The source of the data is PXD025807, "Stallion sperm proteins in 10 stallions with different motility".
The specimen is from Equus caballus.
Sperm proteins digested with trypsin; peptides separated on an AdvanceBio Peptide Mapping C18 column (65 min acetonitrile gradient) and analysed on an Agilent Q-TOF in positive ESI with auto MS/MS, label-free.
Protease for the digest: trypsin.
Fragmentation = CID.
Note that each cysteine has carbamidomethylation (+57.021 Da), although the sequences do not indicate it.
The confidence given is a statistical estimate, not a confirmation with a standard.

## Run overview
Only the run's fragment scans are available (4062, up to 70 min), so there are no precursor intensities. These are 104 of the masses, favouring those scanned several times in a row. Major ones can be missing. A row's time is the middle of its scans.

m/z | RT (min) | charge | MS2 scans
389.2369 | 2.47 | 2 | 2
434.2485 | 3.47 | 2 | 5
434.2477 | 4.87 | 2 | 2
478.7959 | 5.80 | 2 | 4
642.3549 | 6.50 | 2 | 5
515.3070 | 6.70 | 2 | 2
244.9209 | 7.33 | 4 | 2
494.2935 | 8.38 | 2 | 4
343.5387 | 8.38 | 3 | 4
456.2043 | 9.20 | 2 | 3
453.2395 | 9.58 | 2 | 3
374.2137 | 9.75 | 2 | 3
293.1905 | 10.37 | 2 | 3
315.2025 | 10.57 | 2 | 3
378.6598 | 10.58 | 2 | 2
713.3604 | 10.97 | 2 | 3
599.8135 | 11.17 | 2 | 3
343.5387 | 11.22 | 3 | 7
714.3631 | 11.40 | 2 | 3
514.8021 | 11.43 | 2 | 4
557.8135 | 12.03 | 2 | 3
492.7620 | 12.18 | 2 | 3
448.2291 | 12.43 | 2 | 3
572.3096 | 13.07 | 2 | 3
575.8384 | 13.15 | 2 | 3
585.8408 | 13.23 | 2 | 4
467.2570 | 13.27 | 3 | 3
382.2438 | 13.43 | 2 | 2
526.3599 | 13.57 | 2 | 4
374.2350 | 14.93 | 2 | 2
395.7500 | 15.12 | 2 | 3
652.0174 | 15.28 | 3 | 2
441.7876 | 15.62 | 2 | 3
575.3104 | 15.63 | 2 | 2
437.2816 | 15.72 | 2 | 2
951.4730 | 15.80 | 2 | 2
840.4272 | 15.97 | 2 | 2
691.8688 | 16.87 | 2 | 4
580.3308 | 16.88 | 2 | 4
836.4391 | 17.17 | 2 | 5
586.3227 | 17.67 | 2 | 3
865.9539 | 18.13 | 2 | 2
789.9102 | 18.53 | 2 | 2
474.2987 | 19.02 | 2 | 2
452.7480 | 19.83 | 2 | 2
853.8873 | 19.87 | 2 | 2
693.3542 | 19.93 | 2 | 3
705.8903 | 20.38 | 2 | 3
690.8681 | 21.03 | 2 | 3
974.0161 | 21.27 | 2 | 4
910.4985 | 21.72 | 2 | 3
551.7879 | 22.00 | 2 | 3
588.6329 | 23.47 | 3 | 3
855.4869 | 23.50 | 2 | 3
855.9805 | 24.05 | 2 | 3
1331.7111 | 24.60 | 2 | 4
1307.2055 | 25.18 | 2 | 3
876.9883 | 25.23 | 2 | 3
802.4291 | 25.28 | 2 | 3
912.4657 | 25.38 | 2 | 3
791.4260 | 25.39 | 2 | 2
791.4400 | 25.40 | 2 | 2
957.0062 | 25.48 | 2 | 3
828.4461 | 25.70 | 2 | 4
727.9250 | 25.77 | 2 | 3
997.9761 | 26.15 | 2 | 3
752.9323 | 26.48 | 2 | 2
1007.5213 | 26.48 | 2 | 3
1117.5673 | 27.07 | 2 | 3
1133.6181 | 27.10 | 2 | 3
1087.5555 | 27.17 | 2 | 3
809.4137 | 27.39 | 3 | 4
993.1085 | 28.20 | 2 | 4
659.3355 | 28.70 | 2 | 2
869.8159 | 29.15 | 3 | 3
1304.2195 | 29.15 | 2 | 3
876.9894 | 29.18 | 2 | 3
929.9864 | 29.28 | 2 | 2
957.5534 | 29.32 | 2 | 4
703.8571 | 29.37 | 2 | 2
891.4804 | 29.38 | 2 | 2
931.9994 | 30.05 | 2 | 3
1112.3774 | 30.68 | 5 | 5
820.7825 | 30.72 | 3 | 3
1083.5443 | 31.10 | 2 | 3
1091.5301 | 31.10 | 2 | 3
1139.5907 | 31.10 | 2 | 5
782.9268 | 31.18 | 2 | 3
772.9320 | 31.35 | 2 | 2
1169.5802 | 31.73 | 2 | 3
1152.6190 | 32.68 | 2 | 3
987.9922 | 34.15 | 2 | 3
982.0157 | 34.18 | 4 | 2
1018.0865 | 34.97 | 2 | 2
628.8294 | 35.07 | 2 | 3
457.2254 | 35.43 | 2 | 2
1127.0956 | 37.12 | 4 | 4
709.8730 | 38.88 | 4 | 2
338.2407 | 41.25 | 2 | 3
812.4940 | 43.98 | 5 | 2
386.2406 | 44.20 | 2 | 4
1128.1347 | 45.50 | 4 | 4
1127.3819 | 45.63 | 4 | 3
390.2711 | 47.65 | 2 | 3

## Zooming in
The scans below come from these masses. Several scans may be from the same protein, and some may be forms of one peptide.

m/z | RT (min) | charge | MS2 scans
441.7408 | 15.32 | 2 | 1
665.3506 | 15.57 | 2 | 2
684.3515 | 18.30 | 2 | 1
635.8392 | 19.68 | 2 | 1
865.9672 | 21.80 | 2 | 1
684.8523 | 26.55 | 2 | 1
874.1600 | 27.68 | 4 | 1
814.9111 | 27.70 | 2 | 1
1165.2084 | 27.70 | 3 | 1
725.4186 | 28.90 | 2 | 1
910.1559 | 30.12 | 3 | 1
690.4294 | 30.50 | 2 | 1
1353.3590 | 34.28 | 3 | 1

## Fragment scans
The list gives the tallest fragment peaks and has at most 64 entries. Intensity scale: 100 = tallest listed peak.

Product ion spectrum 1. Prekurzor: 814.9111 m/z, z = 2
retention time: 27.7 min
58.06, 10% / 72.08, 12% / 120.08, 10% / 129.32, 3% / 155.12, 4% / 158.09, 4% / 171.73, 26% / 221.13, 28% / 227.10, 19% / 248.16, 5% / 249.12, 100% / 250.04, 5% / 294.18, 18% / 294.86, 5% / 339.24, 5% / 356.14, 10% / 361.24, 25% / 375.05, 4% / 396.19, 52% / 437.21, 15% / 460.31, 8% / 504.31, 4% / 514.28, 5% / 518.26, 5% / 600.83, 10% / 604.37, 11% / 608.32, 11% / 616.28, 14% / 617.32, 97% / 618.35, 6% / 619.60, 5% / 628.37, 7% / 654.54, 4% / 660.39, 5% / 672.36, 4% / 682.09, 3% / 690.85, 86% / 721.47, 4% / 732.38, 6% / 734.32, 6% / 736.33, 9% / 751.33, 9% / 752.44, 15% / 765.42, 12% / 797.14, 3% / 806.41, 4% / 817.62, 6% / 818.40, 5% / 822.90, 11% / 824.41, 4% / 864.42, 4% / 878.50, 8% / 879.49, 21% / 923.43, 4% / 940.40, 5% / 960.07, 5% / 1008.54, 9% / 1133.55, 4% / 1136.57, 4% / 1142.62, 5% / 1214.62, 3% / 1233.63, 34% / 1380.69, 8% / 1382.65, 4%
Best hit: TFFPEEISSMVLTK
Probability: 99%
Protein: Heat shock-related 70 kDa protein 2 (HSPA2, A0A3Q2HZW1)
Peak assignments: 248.16 y2; 361.24 y3; 460.31 y4; 765.42 y7; 878.50 y8; 1136.57 y10; 1233.63 y11; 617.32 y11++; 1380.69 y12; 690.85 y12++; 249.12 b2; 396.19 b3; 751.33 b6; 864.42 b7; 608.32 y11-H2O++; 221.13 a2; 806.41 precursor-NH3++; 227.10 int(PE); 356.14 int(PEE); 72.08 imm. V; 120.08 imm. F

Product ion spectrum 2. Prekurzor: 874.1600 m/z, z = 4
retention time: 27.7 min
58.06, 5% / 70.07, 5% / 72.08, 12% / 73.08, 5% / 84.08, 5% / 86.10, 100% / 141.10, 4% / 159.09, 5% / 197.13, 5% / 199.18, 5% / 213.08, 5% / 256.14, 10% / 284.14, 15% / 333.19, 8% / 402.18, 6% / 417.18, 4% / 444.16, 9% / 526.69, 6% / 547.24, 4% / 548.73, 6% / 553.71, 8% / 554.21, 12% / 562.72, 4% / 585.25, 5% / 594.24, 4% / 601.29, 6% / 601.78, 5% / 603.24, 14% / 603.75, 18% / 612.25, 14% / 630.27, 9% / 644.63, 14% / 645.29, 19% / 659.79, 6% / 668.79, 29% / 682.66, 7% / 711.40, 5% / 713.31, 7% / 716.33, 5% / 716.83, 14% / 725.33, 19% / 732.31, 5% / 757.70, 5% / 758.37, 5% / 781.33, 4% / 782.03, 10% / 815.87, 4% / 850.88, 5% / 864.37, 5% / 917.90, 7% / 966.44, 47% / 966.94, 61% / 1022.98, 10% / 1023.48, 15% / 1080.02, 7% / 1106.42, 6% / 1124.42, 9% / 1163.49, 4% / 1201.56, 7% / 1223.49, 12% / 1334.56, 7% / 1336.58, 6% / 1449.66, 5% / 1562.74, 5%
Best hit: TYHTCTTDGSVLLIPWCSVTPDYDLHGAWK
Probability: 90%
Protein: Fibronectin type-II domain-containing protein (LOC100070087, A0A3Q2HNU3)
Peak assignments: 333.19 y2; 711.40 y6; 1201.56 y10; 601.29 y10++; 917.90 y15++; 966.44 y16++; 644.63 y16+++; 1022.98 y17++; 402.18 b3; 1124.42 b10; 562.72 b10++; 1223.49 b11; 612.25 b11++; 1336.58 b12; 668.79 b12++; 1449.66 b13; 725.33 b13++; 1562.74 b14; 815.87 y14-H2O++; 1106.42 b10-H2O; 553.71 b10-H2O++; 603.24 b11-H2O++; 659.79 b12-H2O++; 716.33 b13-H2O++; 213.08 int(PD); 256.14 int(PW-CO); 284.14 int(PW); 444.16 int(PWC); 630.27 int(PWCSV); 70.07 imm. P; 72.08 imm. V; 84.08 imm. K-NH3; 86.10 imm. L/I; 159.09 imm. W; 603.75 b11-H2O++ isotope; 966.94 y16++ isotope; 1023.48 y17++ isotope

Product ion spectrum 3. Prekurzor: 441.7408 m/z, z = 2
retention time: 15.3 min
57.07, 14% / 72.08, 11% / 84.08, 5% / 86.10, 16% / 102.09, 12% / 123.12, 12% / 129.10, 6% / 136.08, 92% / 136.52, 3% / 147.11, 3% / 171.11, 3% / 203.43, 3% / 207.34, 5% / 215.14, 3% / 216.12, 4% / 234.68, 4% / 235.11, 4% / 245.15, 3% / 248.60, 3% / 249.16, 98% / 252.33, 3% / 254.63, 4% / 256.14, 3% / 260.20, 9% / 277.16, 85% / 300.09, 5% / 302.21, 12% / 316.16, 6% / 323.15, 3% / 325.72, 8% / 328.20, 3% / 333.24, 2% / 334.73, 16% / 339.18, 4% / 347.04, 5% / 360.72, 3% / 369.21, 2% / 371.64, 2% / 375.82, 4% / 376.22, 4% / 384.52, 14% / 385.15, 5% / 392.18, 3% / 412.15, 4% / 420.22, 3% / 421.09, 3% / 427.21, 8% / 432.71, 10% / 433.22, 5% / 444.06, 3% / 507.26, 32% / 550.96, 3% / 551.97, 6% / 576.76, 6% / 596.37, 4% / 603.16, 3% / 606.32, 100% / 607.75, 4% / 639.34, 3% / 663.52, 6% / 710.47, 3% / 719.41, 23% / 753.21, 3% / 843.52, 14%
Best hit: YLVSCIK
Probability: 95%
Protein: Beta/alpha-defensin C-terminal domain-containing protein (F6V4F0)
Peak assignments: 147.11 y1; 260.20 y2; 420.22 y3; 507.26 y4; 606.32 y5; 719.41 y6; 277.16 b2; 376.22 b3; 129.10 y1-H2O; 249.16 a2; 433.22 precursor-NH3++; 72.08 imm. V; 84.08 imm. K-NH3; 86.10 imm. L/I; 136.08 imm. Y

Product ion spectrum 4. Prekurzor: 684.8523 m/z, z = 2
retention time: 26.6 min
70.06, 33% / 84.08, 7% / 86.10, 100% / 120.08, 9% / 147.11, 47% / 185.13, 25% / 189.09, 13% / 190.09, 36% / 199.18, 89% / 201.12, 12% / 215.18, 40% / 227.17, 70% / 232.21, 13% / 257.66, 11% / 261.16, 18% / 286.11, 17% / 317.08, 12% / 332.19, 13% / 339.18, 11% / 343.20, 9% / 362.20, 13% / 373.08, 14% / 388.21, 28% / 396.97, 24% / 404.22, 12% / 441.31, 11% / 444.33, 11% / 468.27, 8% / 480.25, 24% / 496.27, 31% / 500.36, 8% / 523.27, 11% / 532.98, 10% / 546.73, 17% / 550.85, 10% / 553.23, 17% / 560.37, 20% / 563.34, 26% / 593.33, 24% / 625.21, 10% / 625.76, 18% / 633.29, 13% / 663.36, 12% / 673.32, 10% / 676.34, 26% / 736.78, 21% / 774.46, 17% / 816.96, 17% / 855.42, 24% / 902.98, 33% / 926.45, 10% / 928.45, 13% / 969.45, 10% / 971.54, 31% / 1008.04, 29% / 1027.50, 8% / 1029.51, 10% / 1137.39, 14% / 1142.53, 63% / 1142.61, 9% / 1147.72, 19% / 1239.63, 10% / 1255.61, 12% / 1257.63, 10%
Best hit: LLDTAFDLDAFK
Probability: 99%
Protein: 2-oxoglutarate dehydrogenase complex component E1 (OGDH, F6WSE2)
Peak assignments: 147.11 y1; 480.25 y4; 593.33 y5; 855.42 y7; 926.45 y8; 1027.50 y9; 1142.53 y10; 1255.61 y11; 227.17 b2; 496.27 b5-H2O; 199.18 a2; 676.34 precursor-NH3++; 86.10 imm. L/I; 120.08 imm. F

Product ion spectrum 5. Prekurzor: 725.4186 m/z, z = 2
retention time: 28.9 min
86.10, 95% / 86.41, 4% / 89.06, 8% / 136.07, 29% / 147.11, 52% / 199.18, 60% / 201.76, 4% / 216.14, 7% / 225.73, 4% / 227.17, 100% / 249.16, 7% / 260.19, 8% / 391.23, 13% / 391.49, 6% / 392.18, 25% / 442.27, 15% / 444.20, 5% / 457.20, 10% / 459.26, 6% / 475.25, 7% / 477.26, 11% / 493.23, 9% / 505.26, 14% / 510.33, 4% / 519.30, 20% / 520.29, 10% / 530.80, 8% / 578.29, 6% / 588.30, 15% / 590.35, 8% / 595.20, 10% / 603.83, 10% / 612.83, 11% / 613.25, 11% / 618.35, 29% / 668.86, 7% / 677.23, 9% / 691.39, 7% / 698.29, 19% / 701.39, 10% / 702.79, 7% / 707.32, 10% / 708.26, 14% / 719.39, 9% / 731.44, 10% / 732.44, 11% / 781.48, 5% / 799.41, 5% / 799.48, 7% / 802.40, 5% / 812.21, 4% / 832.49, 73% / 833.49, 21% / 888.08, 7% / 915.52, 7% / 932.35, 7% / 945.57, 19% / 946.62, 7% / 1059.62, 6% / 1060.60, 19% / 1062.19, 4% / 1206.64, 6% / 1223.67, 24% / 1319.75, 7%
Best hit: LLYDITIVQMIK
Probability: 99%
Protein: Metalloproteinase inhibitor 2 (A0A3Q2H3B8)
Peak assignments: 147.11 y1; 260.19 y2; 391.23 y3; 519.30 y4; 731.44 y6; 945.57 y8; 1060.60 y9; 530.80 y9++; 1223.67 y10; 227.17 b2; 505.26 b4; 618.35 b5; 719.39 b6; 832.49 b7; 1059.62 b9; 1206.64 y10-NH3; 603.83 y10-NH3++; 1319.75 y11-NH3; 701.39 b6-H2O; 199.18 a2; 590.35 a5; 392.18 int(LYD); 86.10 imm. L/I; 136.07 imm. Y

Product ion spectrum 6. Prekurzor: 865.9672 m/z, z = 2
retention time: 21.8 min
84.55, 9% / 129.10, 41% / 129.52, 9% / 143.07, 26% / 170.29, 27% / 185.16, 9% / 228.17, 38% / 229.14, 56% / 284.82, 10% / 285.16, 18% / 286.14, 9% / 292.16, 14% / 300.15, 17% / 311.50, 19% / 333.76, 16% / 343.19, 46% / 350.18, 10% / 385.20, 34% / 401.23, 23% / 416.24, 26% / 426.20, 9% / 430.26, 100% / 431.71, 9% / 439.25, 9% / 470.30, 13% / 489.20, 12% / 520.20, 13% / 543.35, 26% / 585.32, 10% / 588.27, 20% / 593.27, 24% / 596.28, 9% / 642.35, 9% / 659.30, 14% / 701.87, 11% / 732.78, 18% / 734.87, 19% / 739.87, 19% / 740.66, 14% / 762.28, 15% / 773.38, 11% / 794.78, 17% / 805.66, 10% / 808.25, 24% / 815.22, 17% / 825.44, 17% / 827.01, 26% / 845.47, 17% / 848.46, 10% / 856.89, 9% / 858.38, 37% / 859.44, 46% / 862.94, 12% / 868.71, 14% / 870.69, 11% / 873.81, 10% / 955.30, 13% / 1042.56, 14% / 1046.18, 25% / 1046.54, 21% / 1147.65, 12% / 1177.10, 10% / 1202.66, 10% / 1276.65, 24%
Best hit: VKDLEGMISSQIPSVK
Probability: 99%
Protein: Transmembrane and coiled-coil domains 2 (TMCO2, A0A3Q2IA66)
Peak assignments: 430.26 y4; 543.35 y5; 845.47 y8; 228.17 b2; 343.19 b3; 585.32 b5; 773.38 b7; 129.10 y1-H2O; 439.25 b4-NH3; 734.87 b14-NH3++; 300.15 int(LEG)

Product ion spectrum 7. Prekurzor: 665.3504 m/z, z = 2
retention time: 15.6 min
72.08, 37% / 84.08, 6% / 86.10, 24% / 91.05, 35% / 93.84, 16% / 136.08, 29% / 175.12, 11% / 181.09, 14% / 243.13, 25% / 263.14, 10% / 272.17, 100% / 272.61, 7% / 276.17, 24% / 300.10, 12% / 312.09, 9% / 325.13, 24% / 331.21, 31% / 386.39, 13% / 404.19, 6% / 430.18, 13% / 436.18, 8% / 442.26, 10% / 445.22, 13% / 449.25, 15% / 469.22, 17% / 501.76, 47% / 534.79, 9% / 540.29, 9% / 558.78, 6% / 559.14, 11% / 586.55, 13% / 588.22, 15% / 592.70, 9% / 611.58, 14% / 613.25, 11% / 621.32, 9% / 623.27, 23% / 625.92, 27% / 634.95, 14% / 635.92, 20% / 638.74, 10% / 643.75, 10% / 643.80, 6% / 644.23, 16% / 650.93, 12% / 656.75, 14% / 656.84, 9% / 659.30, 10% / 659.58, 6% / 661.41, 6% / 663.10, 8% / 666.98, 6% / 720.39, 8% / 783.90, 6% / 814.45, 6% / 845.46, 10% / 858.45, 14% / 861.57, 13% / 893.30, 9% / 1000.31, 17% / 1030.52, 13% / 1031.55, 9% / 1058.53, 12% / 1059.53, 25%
Best hit: unknown

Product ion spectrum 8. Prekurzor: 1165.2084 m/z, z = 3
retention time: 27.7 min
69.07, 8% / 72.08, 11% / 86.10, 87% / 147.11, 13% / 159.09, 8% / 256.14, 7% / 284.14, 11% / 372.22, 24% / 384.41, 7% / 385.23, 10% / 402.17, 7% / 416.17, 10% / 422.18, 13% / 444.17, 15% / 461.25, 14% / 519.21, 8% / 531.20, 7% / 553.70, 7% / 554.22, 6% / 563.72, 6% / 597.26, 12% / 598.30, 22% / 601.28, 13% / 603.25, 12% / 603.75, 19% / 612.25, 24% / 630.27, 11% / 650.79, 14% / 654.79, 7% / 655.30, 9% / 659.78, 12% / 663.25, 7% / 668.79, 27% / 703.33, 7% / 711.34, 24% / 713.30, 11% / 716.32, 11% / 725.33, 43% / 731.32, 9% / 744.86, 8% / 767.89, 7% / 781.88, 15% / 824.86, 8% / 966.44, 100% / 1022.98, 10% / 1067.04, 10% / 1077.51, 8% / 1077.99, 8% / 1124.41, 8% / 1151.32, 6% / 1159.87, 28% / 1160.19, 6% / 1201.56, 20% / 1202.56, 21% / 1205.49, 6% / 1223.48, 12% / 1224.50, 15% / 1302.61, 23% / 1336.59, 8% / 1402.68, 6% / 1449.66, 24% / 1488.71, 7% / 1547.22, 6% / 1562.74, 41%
The same neutral mass as scan 2, in a different charge state and at about the same time. Shared peaks include that scan's b12++, b13, b13++, b14, y10, y10++, y16++ and y17++.
Best hit: TYHTCTTDGSVLLIPWCSVTPDYDLHGAWK
Probability: 90%
Protein: Fibronectin type-II domain-containing protein (LOC100070087, A0A3Q2HNU3)
Peak assignments: 147.11 y1; 461.25 y4; 598.30 y5; 1201.56 y10; 601.28 y10++; 1302.61 y11; 1488.71 y13; 744.86 y13++; 824.86 y14++; 966.44 y16++; 1022.98 y17++; 663.25 b5; 519.21 b9++; 1124.41 b10; 1223.48 b11; 612.25 b11++; 1336.59 b12; 668.79 b12++; 1449.66 b13; 725.33 b13++; 1562.74 b14; 781.88 b14++; 553.70 b10-H2O++; 1205.49 b11-H2O; 603.25 b11-H2O++; 659.78 b12-H2O++; 716.32 b13-H2O++; 256.14 int(PW-CO); 284.14 int(PW); 444.17 int(PWC); 531.20 int(PWCS); 630.27 int(PWCSV); 731.32 int(PWCSVT); 72.08 imm. V; 86.10 imm. L/I; 159.09 imm. W; 1202.56 y10 isotope

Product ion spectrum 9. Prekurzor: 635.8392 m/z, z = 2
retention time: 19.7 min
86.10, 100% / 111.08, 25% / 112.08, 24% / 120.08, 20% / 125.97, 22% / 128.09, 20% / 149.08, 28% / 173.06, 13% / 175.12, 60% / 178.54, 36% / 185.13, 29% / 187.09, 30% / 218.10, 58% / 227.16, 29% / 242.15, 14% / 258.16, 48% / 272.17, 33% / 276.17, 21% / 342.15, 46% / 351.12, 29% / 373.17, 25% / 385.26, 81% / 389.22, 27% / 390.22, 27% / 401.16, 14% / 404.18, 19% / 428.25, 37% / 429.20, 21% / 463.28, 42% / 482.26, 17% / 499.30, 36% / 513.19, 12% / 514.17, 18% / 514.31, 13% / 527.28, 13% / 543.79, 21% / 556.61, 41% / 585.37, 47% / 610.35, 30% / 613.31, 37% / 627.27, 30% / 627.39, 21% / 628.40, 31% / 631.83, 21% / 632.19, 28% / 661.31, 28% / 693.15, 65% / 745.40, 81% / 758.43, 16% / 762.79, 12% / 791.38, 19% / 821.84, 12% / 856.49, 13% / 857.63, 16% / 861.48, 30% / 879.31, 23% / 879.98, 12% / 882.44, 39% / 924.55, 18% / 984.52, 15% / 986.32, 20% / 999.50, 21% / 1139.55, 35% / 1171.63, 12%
Best hit: LAFGHCSLLPR
Probability: 99%
Protein: Latherin (LATH, P82615)
Peak assignments: 175.12 y1; 272.17 y2; 385.26 y3; 585.37 y5; 745.40 y6; 882.44 y7; 185.13 b2; 389.22 b4; 999.50 b9; 1139.55 y10-H2O; 342.15 int(FGH); 86.10 imm. L/I; 120.08 imm. F

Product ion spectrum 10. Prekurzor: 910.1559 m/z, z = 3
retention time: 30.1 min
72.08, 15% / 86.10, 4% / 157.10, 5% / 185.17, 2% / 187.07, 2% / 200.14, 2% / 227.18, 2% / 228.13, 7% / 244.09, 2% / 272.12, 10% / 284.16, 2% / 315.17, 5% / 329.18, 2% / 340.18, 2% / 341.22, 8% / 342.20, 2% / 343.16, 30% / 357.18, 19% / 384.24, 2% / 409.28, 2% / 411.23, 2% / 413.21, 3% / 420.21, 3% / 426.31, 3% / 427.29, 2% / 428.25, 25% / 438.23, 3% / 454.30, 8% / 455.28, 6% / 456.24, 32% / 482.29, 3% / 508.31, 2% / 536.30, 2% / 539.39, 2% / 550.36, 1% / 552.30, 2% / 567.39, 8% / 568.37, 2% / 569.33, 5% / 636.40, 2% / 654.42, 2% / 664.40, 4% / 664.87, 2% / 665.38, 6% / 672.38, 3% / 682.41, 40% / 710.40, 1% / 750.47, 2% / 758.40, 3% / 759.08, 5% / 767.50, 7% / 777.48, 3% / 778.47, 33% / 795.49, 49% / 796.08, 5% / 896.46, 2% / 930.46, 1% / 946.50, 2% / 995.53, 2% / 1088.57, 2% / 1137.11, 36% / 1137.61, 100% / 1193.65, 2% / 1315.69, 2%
Best hit: VGDAIPSVVVFEGDPANKVNLAELFK
Probability: 90%
Protein: Peroxiredoxin-5 (A0A9L0TGT9)
Peak assignments: 536.30 y4; 672.38 y12++; 758.40 y14++; 896.46 y16++; 995.53 y18++; 1088.57 y20++; 1137.11 y21++; 1193.65 y22++; 157.10 b2; 272.12 b3; 343.16 b4; 456.24 b5; 438.23 b5-H2O; 315.17 a4; 428.25 a5; 244.09 int(GDA); 284.16 int(PSV); 357.18 int(GDAI); 482.29 int(PSVVV); 72.08 imm. V; 86.10 imm. L/I

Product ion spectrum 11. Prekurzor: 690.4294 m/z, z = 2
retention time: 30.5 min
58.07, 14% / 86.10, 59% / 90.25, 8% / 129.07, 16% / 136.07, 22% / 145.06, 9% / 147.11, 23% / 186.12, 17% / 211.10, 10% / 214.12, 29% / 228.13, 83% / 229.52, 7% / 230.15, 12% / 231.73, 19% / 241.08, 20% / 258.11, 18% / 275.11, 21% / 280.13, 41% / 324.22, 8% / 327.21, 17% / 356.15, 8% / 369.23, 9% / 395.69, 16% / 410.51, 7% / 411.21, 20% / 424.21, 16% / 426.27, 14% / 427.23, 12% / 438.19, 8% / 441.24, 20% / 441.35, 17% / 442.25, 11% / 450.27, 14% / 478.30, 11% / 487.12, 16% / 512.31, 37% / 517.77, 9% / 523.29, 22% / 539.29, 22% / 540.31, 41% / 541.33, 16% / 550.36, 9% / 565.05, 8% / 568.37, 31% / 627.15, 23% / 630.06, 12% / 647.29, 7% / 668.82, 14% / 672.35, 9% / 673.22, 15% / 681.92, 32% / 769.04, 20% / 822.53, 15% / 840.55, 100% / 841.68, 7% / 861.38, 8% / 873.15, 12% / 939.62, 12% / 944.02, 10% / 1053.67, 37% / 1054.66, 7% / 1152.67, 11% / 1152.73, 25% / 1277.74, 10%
Best hit: LNVNVPLIGSLLK
Probability: 90%
Protein: BPI fold-containing family A member 1 (LOC100068890, F7AX88)
Peak assignments: 147.11 y1; 840.55 y8; 939.62 y9; 1053.67 y10; 1152.73 y11; 228.13 b2; 441.24 b4; 540.31 b5; 822.53 y8-H2O; 211.10 b2-NH3; 424.21 b4-NH3; 523.29 b5-NH3; 681.92 precursor-NH3++; 145.06 int(GS); 186.12 int(NV-CO); 214.12 int(NV); 427.23 int(NVNV); 86.10 imm. L/I

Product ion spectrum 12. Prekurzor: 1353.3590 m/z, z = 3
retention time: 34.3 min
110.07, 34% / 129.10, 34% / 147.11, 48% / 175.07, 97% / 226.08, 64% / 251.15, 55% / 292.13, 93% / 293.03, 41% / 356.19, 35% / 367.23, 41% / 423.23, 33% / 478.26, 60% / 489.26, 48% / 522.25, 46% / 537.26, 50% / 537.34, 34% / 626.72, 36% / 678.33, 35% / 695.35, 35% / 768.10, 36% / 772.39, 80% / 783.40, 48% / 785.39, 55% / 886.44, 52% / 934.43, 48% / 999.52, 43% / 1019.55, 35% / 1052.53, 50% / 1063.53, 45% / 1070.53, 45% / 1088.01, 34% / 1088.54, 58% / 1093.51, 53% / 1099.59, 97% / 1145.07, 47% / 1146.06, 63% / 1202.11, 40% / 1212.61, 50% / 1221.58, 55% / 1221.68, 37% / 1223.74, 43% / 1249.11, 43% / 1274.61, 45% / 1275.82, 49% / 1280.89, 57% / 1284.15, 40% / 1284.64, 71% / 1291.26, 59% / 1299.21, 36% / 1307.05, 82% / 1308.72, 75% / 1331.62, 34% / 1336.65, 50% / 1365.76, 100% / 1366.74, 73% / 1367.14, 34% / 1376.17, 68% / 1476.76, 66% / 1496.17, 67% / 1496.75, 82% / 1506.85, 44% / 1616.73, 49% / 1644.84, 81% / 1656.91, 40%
Best hit: ALNEINQFYQKFPQYLQYLYQGPIVLNPWDQVK
Probability: 90%
Protein: Alpha-S2-casein (CSN1S2, P02663, Bos taurus), a common contaminant
Peak assignments: 147.11 y1; 489.26 y4; 772.39 y6; 886.44 y7; 999.52 y8; 1308.72 y11; 1365.76 y12; 783.40 b7; 1093.51 b9; 1221.58 b10; 1496.75 b12; 1063.53 b17++; 1145.07 b18++; 129.10 y1-H2O; 1476.76 y13-NH3; 1274.61 b20-NH3++; 1367.14 b22-NH3++; 356.19 int(INQ); 367.23 int(GPIV); 537.34 int(PIVLN)

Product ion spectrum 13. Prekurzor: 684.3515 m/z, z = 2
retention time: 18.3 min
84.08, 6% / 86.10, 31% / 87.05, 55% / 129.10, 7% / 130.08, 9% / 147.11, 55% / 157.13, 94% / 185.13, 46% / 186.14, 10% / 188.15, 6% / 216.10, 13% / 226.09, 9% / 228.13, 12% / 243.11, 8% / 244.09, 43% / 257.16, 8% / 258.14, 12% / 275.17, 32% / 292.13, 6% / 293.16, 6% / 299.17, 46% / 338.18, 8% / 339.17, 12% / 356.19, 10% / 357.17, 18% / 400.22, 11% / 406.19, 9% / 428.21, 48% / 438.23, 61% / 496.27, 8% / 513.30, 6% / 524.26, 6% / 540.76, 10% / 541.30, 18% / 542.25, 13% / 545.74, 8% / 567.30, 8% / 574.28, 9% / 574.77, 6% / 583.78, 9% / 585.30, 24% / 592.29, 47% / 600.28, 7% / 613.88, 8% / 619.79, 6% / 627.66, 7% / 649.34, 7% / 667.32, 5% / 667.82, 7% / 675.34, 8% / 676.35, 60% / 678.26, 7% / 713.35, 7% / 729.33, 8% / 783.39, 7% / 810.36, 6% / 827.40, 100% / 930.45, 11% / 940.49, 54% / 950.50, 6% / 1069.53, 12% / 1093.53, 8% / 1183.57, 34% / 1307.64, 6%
Relative to scan 12, the neutral mass is about 2690.37 Da lighter. Shared peaks include scan 12's b7, b9 and y1.
Best hit: ALNEINQFYQK
Probability: 99%
Protein: Alpha-S2-casein (CSN1S2, P02663, Bos taurus), a common contaminant
Peak assignments: 147.11 y1; 275.17 y2; 438.23 y3; 585.30 y4; 713.35 y5; 827.40 y6; 940.49 y7; 1069.53 y8; 1183.57 y9; 592.29 y9++; 185.13 b2; 299.17 b3; 428.21 b4; 541.30 b5; 783.39 b7; 930.45 b8; 1093.53 b9; 129.10 y1-H2O; 130.08 y1-NH3; 258.14 y2-NH3; 810.36 y6-NH3; 583.78 y9-NH3++; 524.26 b5-NH3; 157.13 a2; 400.22 a4; 513.30 a5; 675.34 precursor-H2O++; 228.13 int(LN); 243.11 int(NQ); 292.13 int(YQ); 339.17 int(LNE-H2O); 356.19 int(INQ); 357.17 int(LNE); 84.08 imm. K-NH3; 86.10 imm. L/I; 87.05 imm. N

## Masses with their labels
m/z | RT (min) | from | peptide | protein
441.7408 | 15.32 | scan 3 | YLVSCIK | Beta/alpha-defensin C-terminal domain-containing protein (F6V4F0)
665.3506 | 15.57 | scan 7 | unknown | -
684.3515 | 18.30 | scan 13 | ALNEINQFYQK | CSN1S2 of Bos taurus, a contaminant
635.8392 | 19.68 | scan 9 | LAFGHCSLLPR | LATH
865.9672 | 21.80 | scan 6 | VKDLEGMISSQIPSVK | TMCO2
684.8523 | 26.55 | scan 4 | LLDTAFDLDAFK | OGDH
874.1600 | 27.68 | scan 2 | TYHTCTTDGSVLLIPWCSVTPDYDLHGAWK | Fibronectin type-II domain-containing protein (A0A3Q2HNU3)
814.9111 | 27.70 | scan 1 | TFFPEEISSMVLTK | HSPA2
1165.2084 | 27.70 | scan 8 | TYHTCTTDGSVLLIPWCSVTPDYDLHGAWK | Fibronectin type-II domain-containing protein (A0A3Q2HNU3)
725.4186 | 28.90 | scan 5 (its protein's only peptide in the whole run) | LLYDITIVQMIK | Metalloproteinase inhibitor 2 (A0A3Q2H3B8) (rests on one peptide)
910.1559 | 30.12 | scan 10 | VGDAIPSVVVFEGDPANKVNLAELFK | Peroxiredoxin-5 (A0A9L0TGT9)
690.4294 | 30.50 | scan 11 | LNVNVPLIGSLLK | BPI fold-containing family A member 1 (F7AX88)
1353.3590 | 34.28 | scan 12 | ALNEINQFYQKFPQYLQYLYQGPIVLNPWDQVK | CSN1S2 of Bos taurus, a contaminant

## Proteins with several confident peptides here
- Scans 12 and 13: 2 peptides of Alpha-S2-casein (CSN1S2, P02663, Bos taurus), a common contaminant. These scans cover residues 96-128 of its 222 residues.